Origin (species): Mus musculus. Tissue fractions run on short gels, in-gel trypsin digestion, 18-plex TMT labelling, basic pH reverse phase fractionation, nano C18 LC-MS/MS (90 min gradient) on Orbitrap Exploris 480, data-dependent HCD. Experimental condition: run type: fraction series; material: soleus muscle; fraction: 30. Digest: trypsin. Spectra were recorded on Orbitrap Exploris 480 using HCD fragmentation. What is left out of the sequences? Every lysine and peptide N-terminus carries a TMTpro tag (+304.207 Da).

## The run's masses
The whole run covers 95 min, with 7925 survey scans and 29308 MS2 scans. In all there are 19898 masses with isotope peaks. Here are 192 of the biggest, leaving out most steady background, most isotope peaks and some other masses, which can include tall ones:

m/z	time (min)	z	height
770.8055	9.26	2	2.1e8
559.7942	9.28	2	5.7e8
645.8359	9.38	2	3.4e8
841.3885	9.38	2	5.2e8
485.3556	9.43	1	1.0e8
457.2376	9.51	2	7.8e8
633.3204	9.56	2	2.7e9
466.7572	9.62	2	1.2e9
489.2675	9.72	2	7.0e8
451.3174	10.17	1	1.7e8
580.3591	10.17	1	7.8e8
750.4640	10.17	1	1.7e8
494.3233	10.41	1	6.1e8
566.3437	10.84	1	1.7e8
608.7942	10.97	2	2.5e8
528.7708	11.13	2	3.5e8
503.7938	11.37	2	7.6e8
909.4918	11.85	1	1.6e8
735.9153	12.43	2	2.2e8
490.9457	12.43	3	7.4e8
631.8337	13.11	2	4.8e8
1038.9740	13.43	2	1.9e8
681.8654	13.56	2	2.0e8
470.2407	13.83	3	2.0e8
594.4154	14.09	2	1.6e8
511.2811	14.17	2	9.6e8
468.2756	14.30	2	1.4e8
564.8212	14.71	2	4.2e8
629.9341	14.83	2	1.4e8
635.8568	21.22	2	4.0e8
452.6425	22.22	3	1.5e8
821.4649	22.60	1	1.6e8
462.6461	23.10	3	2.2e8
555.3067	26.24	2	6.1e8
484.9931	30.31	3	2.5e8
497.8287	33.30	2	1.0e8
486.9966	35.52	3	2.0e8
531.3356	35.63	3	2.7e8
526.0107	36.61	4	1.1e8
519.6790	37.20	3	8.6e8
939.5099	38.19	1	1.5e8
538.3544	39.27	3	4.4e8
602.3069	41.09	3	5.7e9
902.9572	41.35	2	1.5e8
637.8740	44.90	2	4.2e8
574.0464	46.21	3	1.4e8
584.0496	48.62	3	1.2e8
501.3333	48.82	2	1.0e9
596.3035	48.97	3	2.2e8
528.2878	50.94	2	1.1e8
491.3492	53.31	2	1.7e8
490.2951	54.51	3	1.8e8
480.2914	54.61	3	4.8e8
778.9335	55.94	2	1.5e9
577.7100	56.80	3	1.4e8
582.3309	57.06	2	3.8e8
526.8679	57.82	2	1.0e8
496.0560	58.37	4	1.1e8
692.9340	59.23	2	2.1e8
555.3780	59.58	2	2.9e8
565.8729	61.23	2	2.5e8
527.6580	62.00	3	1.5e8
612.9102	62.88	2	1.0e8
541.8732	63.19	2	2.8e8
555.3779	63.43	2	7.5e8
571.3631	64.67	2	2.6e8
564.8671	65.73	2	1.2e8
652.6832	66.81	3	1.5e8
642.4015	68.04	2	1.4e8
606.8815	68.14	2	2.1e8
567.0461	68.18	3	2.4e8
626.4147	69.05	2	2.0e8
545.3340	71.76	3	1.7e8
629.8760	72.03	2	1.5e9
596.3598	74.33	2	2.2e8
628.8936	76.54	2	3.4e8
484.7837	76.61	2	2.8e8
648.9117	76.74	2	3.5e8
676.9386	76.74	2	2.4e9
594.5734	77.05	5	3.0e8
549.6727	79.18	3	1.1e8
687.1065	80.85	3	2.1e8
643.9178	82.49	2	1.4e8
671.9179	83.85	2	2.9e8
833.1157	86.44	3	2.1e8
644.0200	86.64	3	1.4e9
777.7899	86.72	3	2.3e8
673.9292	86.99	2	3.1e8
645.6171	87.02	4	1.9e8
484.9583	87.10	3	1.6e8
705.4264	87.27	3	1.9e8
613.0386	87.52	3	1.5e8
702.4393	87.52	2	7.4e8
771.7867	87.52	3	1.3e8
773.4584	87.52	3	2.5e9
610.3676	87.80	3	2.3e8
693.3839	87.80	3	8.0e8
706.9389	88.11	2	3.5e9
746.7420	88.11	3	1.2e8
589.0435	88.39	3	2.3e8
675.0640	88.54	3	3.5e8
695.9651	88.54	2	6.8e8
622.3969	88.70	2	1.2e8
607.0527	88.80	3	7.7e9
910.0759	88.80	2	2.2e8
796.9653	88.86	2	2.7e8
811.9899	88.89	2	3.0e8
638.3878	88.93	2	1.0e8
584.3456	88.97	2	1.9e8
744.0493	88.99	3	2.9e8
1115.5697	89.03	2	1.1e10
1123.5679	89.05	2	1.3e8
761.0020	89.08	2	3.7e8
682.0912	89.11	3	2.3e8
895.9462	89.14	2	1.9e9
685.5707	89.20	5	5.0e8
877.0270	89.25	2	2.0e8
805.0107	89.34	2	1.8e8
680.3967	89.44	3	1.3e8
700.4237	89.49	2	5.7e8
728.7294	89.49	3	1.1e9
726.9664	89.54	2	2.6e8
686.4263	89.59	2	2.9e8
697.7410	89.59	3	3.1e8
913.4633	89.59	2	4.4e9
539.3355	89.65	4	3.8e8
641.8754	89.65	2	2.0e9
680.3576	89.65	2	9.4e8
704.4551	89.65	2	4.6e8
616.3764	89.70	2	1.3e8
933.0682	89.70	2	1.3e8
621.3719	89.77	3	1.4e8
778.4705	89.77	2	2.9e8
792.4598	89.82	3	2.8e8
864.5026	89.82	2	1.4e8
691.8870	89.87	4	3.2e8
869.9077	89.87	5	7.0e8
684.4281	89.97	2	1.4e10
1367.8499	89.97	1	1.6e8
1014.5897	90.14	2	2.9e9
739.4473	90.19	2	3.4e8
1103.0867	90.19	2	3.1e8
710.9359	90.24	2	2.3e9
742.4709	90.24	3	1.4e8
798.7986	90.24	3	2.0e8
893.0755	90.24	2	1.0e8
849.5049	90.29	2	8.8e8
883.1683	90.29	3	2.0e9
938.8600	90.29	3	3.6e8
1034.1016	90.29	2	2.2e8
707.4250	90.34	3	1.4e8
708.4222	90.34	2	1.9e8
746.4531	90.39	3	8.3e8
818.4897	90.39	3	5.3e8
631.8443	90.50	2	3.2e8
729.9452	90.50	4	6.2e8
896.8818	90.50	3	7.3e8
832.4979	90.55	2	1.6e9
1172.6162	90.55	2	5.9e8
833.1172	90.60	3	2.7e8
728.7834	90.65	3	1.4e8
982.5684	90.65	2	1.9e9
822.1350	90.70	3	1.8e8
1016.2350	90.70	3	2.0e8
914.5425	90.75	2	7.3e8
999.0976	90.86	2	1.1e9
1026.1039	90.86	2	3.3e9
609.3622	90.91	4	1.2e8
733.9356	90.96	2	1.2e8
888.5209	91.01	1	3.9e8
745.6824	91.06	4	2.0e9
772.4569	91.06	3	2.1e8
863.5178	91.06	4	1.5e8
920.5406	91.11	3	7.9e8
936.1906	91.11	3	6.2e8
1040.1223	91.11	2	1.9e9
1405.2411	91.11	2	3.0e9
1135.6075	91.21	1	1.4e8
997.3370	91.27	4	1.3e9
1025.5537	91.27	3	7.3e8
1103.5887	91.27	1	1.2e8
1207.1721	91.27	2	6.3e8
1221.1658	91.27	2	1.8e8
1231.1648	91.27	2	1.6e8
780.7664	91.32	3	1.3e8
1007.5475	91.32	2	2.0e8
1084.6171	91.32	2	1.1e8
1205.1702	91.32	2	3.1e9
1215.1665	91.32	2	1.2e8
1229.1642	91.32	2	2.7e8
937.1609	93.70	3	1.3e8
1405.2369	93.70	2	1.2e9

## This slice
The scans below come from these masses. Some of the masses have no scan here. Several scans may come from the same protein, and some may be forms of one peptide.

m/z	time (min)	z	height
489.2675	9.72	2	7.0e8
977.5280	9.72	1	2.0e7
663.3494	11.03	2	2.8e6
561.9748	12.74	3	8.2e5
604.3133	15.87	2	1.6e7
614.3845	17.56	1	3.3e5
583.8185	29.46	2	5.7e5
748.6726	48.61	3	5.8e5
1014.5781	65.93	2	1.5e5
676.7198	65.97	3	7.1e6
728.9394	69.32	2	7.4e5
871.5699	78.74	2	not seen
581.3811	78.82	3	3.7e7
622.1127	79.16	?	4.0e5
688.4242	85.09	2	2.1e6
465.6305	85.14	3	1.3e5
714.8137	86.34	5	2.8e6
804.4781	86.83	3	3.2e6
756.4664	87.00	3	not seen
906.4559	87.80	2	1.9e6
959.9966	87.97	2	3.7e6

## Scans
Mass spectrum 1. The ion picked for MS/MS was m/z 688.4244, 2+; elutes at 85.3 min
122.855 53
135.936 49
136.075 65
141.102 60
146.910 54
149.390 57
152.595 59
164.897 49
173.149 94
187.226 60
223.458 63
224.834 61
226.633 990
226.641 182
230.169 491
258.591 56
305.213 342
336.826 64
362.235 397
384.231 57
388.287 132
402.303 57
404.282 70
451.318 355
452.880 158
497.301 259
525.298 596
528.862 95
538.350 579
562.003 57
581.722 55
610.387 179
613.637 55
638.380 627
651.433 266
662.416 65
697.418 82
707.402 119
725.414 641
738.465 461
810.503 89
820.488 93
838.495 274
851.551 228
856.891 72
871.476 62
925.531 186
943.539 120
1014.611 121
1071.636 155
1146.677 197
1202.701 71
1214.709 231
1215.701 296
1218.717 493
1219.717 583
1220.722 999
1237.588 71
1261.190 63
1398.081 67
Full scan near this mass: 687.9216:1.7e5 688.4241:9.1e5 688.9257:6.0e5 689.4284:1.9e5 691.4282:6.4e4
First choice: GYLSLSK (firm, 99%)
Source protein: Phosphatidylserine lipase ABHD16A (Abhd16a, Q9Z1Q2)
What each peak is:
136.08,immonium Y
305.21,cleaved tag
362.24,b1+
451.32,y1+
497.30,a2+
525.30,b2+
538.35,y2+
610.39,a3+
638.38,b3+
651.43,y3+
697.42,a4+
707.40,b4-H2O+
725.41,b4+
738.47,y4+
810.50,a5+
820.49,b5-H2O+
838.50,b5+
851.55,y5+
925.53,b6+
1014.61,y6+

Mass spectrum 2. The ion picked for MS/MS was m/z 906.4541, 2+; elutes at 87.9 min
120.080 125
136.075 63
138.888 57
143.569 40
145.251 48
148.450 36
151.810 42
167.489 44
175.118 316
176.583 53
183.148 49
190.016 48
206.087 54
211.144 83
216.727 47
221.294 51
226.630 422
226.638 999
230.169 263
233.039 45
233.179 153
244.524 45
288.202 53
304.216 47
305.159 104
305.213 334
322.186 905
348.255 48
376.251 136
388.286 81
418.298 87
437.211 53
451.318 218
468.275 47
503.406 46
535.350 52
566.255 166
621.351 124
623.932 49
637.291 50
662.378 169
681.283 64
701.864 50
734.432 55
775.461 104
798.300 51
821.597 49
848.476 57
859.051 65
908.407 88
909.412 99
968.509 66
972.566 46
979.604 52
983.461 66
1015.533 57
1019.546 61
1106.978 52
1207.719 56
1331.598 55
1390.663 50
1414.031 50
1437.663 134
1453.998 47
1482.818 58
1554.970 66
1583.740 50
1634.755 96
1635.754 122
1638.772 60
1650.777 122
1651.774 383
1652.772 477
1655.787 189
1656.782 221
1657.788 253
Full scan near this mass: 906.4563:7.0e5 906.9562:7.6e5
First choice: AGTQIENIDEDFR (firm, 98%)
Source protein: Alpha-actinin-4 (Actn4, P57780)
What each peak is:
120.08,immonium F
175.12,y1+
305.16,y2-NH3+
305.21,cleaved tag
322.19,y2+
348.26,a1+
376.25,b1+
437.21,y3+
566.26,y4+
662.38,b4+
681.28,y5+
775.46,b5+
908.41,y7+
909.41,y7+ 13C

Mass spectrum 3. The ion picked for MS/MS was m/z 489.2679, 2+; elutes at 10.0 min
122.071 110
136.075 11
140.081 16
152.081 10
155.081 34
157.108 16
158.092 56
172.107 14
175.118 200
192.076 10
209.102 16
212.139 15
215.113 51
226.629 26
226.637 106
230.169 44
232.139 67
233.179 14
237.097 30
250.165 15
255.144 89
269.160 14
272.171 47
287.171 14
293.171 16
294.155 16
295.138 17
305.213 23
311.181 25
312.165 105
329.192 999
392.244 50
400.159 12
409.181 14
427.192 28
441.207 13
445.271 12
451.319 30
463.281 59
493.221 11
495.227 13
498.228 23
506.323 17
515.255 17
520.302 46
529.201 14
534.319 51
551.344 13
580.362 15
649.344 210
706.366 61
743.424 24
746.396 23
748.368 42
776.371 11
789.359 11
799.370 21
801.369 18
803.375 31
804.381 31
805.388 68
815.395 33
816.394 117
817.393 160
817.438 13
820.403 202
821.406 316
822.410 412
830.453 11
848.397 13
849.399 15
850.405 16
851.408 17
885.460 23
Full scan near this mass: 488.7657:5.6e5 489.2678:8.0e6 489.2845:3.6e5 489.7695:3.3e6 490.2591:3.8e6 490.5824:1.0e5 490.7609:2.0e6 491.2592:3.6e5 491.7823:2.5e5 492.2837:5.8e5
First choice: SAADGPR (firm, 99%)
Source protein: Phenylalanine--tRNA ligase alpha subunit (Farsa, Q8C0C7)
What each peak is:
155.08,GP internal
157.11,y1-H2O+
158.09,y1-NH3+
175.12,y1+
255.14,y2-NH3+
272.17,y2+
305.21,cleaved tag
311.18,y3-H2O+
312.17,y3-NH3+
329.19,y3+
392.24,b1+
427.19,y4-NH3+
445.27,b2-H2O+
463.28,b2+
498.23,y5-NH3+
506.32,a3+
515.26,y5+
534.32,b3+
649.34,b4+
706.37,b5+

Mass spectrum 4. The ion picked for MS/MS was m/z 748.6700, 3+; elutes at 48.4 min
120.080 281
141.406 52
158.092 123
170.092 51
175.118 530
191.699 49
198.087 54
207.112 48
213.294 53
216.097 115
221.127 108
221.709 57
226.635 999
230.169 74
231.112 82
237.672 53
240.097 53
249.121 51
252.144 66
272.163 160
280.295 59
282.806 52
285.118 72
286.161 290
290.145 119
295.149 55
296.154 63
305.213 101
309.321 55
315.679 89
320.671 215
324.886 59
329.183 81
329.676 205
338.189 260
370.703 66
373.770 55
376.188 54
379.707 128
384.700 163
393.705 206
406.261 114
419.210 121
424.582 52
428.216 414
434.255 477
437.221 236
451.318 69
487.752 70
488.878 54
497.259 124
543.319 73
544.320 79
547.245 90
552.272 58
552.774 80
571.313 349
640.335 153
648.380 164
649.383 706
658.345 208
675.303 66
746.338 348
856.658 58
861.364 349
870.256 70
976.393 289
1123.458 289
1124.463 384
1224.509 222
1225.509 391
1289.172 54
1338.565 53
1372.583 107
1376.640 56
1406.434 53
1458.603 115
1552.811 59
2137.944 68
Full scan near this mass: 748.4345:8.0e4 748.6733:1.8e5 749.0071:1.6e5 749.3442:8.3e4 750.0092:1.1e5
First choice: EHSQSFTFDDAQQEDR (firm, 99%)
Source protein: Chaperone Ric-8A (Ric8a, Q3TIR3)
What each peak is:
120.08,immonium F
158.09,y1-NH3+
175.12,y1+
198.09,SQ-H2O internal
216.10,SQ internal
221.13,FT-CO internal
231.11,FT-H2O internal
249.12,FT internal
286.16,b2++
290.15,y2+
305.21,cleaved tag
320.67,b3-H2O++
329.68,b3++
384.70,b4-H2O++
393.71,b4++
406.26,a1+
428.22,b5-H2O++
434.26,b1+
437.22,b5++
543.32,a2+
547.25,y4+
552.27,b7-H2O++
571.31,b2+
640.34,b3-H2O+
658.35,b3+
675.30,y5+
746.34,y6+
861.36,y7+
976.39,y8+
1123.46,y9+
1124.46,y9+ 13C
1224.51,y10+
1458.60,y12+

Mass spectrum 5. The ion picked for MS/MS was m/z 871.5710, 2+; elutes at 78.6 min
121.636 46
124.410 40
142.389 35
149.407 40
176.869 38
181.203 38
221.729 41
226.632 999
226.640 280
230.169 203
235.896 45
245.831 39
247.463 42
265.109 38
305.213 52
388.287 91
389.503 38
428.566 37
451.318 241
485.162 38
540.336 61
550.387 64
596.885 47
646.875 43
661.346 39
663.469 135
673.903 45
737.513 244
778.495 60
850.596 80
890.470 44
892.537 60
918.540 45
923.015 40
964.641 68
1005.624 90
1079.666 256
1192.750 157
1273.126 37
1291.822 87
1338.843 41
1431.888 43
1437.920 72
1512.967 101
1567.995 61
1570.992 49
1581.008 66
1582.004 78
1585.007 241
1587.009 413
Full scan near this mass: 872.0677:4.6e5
First choice: KLNDLVK (firm, 99%)
Source protein: EH domain-containing protein 2 (Ehd2, Q8BH64)
What each peak is:
305.21,cleaved tag
451.32,y1+
540.34,b4++
550.39,y2+
596.89,b5++
663.47,y3+
737.51,b1+
778.50,y4+
850.60,b2+
892.54,y5+
964.64,b3+
1005.62,y6+
1079.67,b4+
1192.75,b5+
1291.82,b6+

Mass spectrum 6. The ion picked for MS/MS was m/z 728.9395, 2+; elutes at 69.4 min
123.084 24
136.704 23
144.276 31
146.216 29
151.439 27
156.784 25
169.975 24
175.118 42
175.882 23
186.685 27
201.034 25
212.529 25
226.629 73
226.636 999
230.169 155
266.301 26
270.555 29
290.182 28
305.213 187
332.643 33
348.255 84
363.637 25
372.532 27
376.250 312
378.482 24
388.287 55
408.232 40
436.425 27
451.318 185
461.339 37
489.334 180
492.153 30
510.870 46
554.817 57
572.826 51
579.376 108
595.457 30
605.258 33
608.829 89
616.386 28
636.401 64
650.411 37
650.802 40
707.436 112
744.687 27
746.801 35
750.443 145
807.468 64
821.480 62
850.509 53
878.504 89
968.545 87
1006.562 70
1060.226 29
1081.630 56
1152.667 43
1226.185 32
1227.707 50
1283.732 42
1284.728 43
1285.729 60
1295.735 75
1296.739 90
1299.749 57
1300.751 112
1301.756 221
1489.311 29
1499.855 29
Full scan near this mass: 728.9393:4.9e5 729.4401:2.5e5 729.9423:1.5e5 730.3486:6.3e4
First choice: ALFNGAQK (firm, 99%)
Source protein: Protein transport protein Sec61 subunit alpha isoform 2 (Sec61a2, Q9JLR1) (or a close relative)
What each peak is:
305.21,cleaved tag
348.26,a1+
376.25,b1+
451.32,y1+
461.34,a2+
489.33,b2+
579.38,y2+
636.40,b3+
650.41,y3+
707.44,y4+
750.44,b4+
807.47,b5+
821.48,y5+
850.51,a6+
878.50,b6+
968.55,y6+
1006.56,b7+
1081.63,y7+

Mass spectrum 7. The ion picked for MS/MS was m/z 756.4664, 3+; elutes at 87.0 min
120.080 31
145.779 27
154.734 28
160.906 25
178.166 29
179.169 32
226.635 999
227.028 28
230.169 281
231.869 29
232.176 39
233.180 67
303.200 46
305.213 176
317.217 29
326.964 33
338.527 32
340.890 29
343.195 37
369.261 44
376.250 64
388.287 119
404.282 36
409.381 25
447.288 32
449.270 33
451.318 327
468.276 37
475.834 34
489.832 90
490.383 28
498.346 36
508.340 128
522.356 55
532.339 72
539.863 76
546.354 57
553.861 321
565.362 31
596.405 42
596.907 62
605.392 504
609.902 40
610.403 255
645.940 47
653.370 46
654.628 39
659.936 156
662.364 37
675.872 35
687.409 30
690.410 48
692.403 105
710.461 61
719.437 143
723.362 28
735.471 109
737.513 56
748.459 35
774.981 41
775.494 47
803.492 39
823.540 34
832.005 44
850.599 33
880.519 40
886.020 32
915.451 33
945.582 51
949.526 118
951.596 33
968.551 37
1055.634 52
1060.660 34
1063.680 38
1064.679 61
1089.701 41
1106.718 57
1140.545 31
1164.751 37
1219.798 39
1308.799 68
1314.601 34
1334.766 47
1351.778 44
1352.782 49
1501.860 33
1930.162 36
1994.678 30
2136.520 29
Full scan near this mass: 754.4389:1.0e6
First choice: KLQQLVTENPGK (firm, 99%)
Source protein: Nucleotidyltransferase MB21D2 (Mb21d2, Q8C525)
What each peak is:
303.20,y3++
305.21,cleaved tag
369.26,b1++
451.32,y1+
489.83,b3++
508.34,y2+
553.86,b4++
605.39,y3+
610.40,b5++
659.94,b6++
710.46,b7++
719.44,y4+
737.51,b1+
774.98,b8++
832.01,b9++
850.60,b2+
949.53,y6+
1106.72,b4+
1219.80,b5+

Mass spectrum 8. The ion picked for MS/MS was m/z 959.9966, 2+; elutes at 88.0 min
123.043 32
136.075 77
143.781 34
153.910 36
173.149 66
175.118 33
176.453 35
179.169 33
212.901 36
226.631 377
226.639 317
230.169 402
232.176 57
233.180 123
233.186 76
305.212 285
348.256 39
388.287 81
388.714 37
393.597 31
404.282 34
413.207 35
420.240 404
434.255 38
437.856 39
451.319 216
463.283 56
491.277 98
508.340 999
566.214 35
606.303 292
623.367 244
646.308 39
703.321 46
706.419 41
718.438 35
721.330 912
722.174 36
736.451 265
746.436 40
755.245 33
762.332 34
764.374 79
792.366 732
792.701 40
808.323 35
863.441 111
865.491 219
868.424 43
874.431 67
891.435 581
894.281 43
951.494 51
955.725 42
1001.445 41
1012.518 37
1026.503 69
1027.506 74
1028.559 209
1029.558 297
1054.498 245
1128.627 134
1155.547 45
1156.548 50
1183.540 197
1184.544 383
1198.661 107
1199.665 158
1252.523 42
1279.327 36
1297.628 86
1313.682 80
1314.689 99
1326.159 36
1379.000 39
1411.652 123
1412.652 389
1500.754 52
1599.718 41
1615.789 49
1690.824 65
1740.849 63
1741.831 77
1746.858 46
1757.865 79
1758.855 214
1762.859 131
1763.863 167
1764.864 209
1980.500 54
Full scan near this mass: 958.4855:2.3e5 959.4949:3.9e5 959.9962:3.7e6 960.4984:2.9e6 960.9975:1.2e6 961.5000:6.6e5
First choice: DADDAVYELDGK (firm, 99%)
Source protein: Serine/arginine-rich splicing factor 5 (Srsf5, O35326)
What each peak is:
136.08,immonium Y
305.21,cleaved tag
420.24,b1+
451.32,y1+
463.28,a2+
491.28,b2+
508.34,y2+
606.30,b3+
623.37,y3+
703.32,b4-H2O+
718.44,y4-H2O+
721.33,b4+
736.45,y4+
764.37,a5+
792.37,b5+
863.44,a6+
865.49,y5+
891.44,b6+
1026.50,a7+
1027.51,a7+ 13C
1028.56,y6+
1054.50,b7+
1155.55,a8+
1156.55,a8+ 13C
1183.54,b8+
1198.66,y8+
1199.67,y8+ 13C
1313.68,y9+
1314.69,y9+ 13C
1411.65,b10+

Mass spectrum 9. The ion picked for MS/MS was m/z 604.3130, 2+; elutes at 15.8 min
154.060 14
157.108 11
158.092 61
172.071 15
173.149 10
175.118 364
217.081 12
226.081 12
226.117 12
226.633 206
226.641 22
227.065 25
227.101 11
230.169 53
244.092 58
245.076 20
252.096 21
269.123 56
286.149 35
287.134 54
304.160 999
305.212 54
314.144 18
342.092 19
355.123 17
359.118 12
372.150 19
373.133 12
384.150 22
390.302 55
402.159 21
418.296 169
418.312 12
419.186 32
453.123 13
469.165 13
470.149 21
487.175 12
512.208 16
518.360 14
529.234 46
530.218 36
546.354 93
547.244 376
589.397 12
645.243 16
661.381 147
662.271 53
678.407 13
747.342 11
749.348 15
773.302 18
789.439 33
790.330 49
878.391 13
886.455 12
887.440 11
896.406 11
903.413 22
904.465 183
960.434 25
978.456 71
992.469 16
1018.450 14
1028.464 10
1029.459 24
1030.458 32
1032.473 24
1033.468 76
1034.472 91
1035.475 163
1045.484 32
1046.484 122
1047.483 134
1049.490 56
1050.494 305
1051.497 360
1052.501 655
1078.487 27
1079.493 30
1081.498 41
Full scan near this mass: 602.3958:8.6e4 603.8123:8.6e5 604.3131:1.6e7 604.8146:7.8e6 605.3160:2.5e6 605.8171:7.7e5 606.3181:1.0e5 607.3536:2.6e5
First choice: LQDQDER (firm, 99%)
Source protein: Histidine-rich calcium-binding protein (Hrc, Q9WVE4)
What each peak is:
157.11,y1-H2O+
158.09,y1-NH3+
175.12,y1+
217.08,DE-CO internal
227.07,DE-H2O internal
244.09,QD internal
245.08,DE internal
286.15,y2-H2O+
287.13,y2-NH3+
304.16,y2+
305.21,cleaved tag
355.12,QDE-H2O internal
359.12,DQD internal
372.15,QDQ internal
373.13,QDE internal
390.30,a1+
402.16,y3-NH3+
418.30,b1+
419.19,y3+
487.18,QDQD internal
518.36,a2+
529.23,y4-H2O+
530.22,y4-NH3+
546.35,b2+
547.24,y4+
645.24,y5-NH3+
661.38,b3+
662.27,y5+
773.30,y6-NH3+
789.44,b4+
790.33,y6+
886.46,b5-H2O+
887.44,b5-NH3+
904.47,b5+

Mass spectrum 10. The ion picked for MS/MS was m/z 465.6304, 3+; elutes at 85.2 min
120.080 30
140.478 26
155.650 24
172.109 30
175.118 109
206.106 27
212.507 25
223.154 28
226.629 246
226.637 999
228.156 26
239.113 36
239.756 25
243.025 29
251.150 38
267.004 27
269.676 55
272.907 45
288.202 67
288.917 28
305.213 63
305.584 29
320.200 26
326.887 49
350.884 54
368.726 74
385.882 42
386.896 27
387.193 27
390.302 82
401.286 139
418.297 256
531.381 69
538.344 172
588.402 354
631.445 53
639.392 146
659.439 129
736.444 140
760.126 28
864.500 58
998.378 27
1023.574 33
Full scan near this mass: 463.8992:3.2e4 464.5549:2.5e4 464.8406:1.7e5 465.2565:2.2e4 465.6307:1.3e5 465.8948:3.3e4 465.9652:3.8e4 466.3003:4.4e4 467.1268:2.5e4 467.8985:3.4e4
First choice: LLGAPTHILR (firm, 99%)
Source protein: Mediator of RNA polymerase II transcription subunit 14 (Med14, A2ABV5)
What each peak is:
175.12,y1+
223.15,HI-CO internal
239.11,TH internal
251.15,HI internal
269.68,y4++
288.20,y2+
305.21,cleaved tag
320.20,y5++
368.73,y6++
390.30,a1+
401.29,y3+
418.30,b1+
531.38,b2+
538.34,y4+
588.40,b3+
631.45,a4+
639.39,y5+
659.44,b4+
736.44,y6+
864.50,y8+

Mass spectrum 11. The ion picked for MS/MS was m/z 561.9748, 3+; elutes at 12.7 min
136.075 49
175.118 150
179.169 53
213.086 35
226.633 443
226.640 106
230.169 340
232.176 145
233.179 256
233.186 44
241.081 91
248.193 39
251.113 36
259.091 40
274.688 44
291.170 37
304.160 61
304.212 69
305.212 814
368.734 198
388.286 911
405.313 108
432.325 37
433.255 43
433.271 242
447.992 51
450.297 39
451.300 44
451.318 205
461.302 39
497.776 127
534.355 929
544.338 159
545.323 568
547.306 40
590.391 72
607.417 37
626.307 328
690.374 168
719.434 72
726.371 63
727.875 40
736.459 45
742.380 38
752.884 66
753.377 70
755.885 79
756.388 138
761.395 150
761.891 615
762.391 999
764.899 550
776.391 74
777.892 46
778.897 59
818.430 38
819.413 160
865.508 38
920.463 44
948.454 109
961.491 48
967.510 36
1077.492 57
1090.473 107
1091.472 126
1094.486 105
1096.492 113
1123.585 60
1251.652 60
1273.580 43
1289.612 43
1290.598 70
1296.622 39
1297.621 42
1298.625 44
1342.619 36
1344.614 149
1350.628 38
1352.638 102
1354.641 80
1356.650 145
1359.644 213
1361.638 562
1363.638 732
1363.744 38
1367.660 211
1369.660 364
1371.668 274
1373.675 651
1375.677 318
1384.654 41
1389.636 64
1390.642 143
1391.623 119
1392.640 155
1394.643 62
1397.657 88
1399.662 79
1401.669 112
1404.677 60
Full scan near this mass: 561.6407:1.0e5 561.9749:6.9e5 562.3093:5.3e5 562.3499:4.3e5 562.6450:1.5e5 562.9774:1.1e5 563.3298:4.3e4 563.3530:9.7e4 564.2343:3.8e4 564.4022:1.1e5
First choice: QQEEEERK (good, 90%)
Source protein: Spectrin beta chain, non-erythrocytic 1 (Sptbn1, Q62261)
What each peak is:
304.21,y2++
305.21,cleaved tag
368.73,y3++
433.26,y4++
433.27,b1+
451.32,y1+
497.78,y5++
590.39,y2-NH3+
607.42,y2+
690.37,b3+
719.43,y3-NH3+
736.46,y3+
819.41,b4+
865.51,y4+
920.46,a5+
948.45,b5+
1077.49,b6+
1123.59,y6+
1251.65,y7+

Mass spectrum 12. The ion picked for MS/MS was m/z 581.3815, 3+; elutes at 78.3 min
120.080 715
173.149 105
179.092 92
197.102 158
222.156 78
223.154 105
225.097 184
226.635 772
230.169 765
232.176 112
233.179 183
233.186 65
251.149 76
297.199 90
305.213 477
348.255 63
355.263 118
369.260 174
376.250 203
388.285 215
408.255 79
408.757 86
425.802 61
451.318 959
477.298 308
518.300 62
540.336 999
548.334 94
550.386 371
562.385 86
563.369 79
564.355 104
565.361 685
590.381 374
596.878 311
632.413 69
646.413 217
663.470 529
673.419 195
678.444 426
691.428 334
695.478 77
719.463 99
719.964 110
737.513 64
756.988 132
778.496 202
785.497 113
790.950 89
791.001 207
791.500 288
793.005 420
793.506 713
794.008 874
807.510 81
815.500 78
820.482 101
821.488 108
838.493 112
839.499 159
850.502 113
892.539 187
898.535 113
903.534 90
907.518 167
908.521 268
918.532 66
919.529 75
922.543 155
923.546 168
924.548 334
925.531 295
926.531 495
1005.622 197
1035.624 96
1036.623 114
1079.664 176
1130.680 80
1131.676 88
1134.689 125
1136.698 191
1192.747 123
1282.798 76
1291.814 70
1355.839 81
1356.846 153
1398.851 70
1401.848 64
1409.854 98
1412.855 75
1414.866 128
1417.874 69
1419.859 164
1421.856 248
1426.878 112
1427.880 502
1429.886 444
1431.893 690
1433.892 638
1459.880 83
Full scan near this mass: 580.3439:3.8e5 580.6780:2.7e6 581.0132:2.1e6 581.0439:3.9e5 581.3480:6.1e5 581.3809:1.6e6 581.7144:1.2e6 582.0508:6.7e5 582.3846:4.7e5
Same neutral mass as scan 5, in a different charge state and at about the same time. The peaks in common include that scan's b5++, b6+, y1+, y2+, y3+, y4+, y5+ and y6+.
First choice: KLNDLVK (firm, 99%)
Source protein: EH domain-containing protein 2 (Ehd2, Q8BH64)
What each peak is:
305.21,cleaved tag
369.26,b1++
425.80,b2++
451.32,y1+
540.34,b4++
550.39,y2+
596.88,b5++
646.41,b6++
663.47,y3+
737.51,b1+
778.50,y4+
892.54,y5+
1005.62,y6+
1079.66,b4+
1192.75,b5+
1291.81,b6+
Looks chimeric with: ATLTFSHLNK, charge 3, m/z 580.68; its peaks: b2+ 477.30, y2+ 565.36, b3+ 590.38, y3+ 678.44, b4+ 691.43, y4+ 815.50, b5+ 838.49, b6+ 925.53

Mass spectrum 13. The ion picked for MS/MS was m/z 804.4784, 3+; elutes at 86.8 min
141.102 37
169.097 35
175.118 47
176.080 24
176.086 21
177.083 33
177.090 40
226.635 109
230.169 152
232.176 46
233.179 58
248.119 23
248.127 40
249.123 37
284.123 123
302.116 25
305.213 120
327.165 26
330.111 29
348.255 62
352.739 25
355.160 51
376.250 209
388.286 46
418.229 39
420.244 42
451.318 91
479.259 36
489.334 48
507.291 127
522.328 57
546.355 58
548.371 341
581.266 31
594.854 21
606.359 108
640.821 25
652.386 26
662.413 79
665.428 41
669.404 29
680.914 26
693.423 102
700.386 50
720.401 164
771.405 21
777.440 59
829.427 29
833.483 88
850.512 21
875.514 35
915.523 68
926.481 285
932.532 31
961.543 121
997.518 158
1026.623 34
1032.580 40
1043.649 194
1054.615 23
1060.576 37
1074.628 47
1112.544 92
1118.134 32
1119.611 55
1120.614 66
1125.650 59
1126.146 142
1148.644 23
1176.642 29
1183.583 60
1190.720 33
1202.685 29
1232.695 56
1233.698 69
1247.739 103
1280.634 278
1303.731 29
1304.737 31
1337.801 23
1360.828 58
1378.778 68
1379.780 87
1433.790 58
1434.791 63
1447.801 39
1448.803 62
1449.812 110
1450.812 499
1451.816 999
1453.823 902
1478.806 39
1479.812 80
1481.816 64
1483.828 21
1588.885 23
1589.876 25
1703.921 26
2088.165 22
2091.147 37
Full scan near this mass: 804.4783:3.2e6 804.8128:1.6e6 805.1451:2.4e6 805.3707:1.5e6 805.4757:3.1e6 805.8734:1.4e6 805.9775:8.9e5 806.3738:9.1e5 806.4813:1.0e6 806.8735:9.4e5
First choice: AMVNLQIQKDNPK (firm, 99%)
Source protein: CDGSH iron-sulfur domain-containing protein 1 (Cisd1, Q91WS0)
What each peak is:
305.21,cleaved tag
348.26,a1+
376.25,b1+
451.32,y1+
507.29,b2+
548.37,y2+
606.36,b3+
662.41,y3+
669.40,y6++
720.40,b4+
777.44,y4+
833.48,b5+
875.51,b10++
932.53,b11++
961.54,b6+
1074.63,b7+
1202.69,b8+
1337.80,y6+

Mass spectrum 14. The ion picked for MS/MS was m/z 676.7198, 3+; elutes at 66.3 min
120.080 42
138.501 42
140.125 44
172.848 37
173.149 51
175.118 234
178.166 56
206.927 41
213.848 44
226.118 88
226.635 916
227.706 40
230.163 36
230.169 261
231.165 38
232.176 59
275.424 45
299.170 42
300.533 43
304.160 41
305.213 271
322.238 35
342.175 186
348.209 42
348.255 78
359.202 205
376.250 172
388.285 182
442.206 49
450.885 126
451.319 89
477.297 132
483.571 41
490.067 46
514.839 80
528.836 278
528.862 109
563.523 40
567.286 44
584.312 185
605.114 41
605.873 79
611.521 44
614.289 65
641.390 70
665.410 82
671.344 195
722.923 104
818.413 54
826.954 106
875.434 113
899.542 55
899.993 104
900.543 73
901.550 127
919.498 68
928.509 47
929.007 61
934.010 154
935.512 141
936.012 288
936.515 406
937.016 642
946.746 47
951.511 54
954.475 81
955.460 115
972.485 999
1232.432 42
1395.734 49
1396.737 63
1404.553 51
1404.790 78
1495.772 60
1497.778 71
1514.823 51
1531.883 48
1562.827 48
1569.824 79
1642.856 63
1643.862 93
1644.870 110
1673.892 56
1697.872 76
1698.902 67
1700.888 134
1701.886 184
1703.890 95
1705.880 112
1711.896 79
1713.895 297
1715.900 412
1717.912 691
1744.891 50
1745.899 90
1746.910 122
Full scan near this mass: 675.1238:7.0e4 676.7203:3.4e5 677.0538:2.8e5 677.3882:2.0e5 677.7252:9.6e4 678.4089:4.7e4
First choice: ATFKPGFSPQPSR (firm, 99%)
Source protein: Protein phosphatase 1 regulatory subunit 3A (Ppp1r3a, Q99MR9)
What each peak is:
120.08,immonium F
175.12,y1+
305.21,cleaved tag
342.18,y3-NH3+
348.26,a1+
359.20,y3+
376.25,b1+
477.30,b2+
528.84,b4++
567.29,y5-NH3+
584.31,y5+
605.87,b6++
614.29,PGFSPQ internal
671.34,y6+
722.92,b8++
818.41,y7+
826.95,y12++
875.43,y8+
954.48,y9-H2O+
955.46,y9-NH3+
972.49,y9+
1404.79,y10+

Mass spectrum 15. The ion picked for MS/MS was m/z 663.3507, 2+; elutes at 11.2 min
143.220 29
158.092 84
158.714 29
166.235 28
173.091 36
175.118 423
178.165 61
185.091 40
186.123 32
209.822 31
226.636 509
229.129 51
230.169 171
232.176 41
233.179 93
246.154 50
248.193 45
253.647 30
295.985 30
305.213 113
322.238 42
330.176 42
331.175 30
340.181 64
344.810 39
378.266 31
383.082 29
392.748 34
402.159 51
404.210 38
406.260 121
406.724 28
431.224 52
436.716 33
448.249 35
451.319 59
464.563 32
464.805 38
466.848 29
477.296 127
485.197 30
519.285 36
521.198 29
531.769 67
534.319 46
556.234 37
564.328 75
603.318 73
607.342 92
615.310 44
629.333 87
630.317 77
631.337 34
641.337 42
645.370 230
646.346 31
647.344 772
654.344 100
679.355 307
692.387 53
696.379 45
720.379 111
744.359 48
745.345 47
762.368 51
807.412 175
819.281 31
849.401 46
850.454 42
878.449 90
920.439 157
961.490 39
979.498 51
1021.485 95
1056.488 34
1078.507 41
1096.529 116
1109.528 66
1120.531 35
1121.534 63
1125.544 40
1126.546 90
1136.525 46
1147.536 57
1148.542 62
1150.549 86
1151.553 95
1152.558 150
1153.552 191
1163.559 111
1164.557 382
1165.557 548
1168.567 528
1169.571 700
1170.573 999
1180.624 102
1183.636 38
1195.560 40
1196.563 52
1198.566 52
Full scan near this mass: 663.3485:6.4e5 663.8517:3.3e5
First choice: TASDQATTAR (firm, 99%)
Source protein: Eukaryotic translation initiation factor 4E type 2 (Eif4e2, Q8BMB3)
What each peak is:
158.09,y1-NH3+
175.12,y1+
229.13,y2-NH3+
246.15,y2+
305.21,cleaved tag
330.18,y3-NH3+
378.27,a1+
402.16,ASDQ internal
406.26,b1+
431.22,y4-NH3+
448.25,y4+
477.30,b2+
519.29,y5+
564.33,b3+
629.33,y6-H2O+
630.32,y6-NH3+
647.34,y6+
654.34,parent-H2O++
679.36,b4+
744.36,y7-H2O+
745.35,y7-NH3+
762.37,y7+
807.41,b5+
849.40,y8+
850.45,a6+
878.45,b6+
920.44,y9+
961.49,b7-H2O+
979.50,b7+

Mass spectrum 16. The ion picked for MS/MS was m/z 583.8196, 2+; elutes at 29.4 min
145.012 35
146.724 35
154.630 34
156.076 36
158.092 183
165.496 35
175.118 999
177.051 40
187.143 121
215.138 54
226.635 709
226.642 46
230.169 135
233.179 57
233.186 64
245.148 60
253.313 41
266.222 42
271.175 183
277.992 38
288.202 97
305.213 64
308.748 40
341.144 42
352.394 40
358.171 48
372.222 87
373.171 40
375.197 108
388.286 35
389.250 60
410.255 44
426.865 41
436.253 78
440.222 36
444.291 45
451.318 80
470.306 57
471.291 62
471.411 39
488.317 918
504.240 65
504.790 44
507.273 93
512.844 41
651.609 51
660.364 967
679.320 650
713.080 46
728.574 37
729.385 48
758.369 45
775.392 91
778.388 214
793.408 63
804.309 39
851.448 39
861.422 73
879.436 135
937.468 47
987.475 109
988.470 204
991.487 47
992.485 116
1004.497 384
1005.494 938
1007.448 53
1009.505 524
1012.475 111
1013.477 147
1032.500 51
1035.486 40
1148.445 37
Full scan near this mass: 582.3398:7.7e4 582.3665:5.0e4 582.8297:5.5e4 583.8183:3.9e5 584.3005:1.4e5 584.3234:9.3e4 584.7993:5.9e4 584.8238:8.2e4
First choice: SDGDVTLR (firm, 99%)
Source protein: Histocompatibility 2, Q region locus 4 (H2-Q4, Q8HWB2)
What each peak is:
158.09,y1-NH3+
175.12,y1+
187.14,TL-CO internal
215.14,TL internal
271.18,y2-NH3+
288.20,y2+
305.21,cleaved tag
372.22,y3-NH3+
373.17,GDVT internal
389.25,y3+
470.31,y4-H2O+
471.29,y4-NH3+
488.32,y4+
507.27,b2+
660.36,y6+
679.32,b4+
758.37,y7-NH3+
775.39,y7+
778.39,b5+
861.42,b6-H2O+
879.44,b6+

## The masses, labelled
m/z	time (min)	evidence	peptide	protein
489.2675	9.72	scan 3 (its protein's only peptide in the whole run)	SAADGPR	Farsa (rests on one peptide)
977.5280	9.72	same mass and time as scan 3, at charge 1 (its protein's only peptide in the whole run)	SAADGPR	Farsa (rests on one peptide)
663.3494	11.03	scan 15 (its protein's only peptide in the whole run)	TASDQATTAR	Eif4e2 (rests on one peptide)
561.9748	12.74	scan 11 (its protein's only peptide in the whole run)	QQEEEERK	Sptbn1 (rests on one peptide)
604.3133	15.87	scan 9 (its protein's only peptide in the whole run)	LQDQDER	Hrc (rests on one peptide)
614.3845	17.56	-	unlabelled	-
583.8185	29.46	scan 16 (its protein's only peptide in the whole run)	SDGDVTLR	H2-Q4 (rests on one peptide)
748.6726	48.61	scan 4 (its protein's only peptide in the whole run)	EHSQSFTFDDAQQEDR	Ric8a (rests on one peptide)
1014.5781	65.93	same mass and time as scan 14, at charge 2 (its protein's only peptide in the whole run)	ATFKPGFSPQPSR	Ppp1r3a (rests on one peptide)
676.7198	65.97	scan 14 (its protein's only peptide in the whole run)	ATFKPGFSPQPSR	Ppp1r3a (rests on one peptide)
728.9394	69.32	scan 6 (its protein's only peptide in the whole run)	ALFNGAQK	Sec61a2 (or a close relative) (rests on one peptide)
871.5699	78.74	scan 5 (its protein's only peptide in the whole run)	KLNDLVK	Ehd2 (rests on one peptide)
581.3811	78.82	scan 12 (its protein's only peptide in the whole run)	KLNDLVK	Ehd2 (rests on one peptide)
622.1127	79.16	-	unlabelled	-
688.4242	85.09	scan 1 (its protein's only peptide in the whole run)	GYLSLSK	Abhd16a (rests on one peptide)
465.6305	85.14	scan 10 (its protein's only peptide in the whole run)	LLGAPTHILR	Med14 (rests on one peptide)
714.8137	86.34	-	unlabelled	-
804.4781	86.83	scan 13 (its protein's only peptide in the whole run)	AMVNLQIQKDNPK	Cisd1 (rests on one peptide)
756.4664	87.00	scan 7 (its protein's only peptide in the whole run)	KLQQLVTENPGK	Mb21d2 (rests on one peptide)
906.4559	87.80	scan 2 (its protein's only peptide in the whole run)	AGTQIENIDEDFR	Actn4 (rests on one peptide)
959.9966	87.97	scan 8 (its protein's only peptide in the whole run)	DADDAVYELDGK	Srsf5 (rests on one peptide)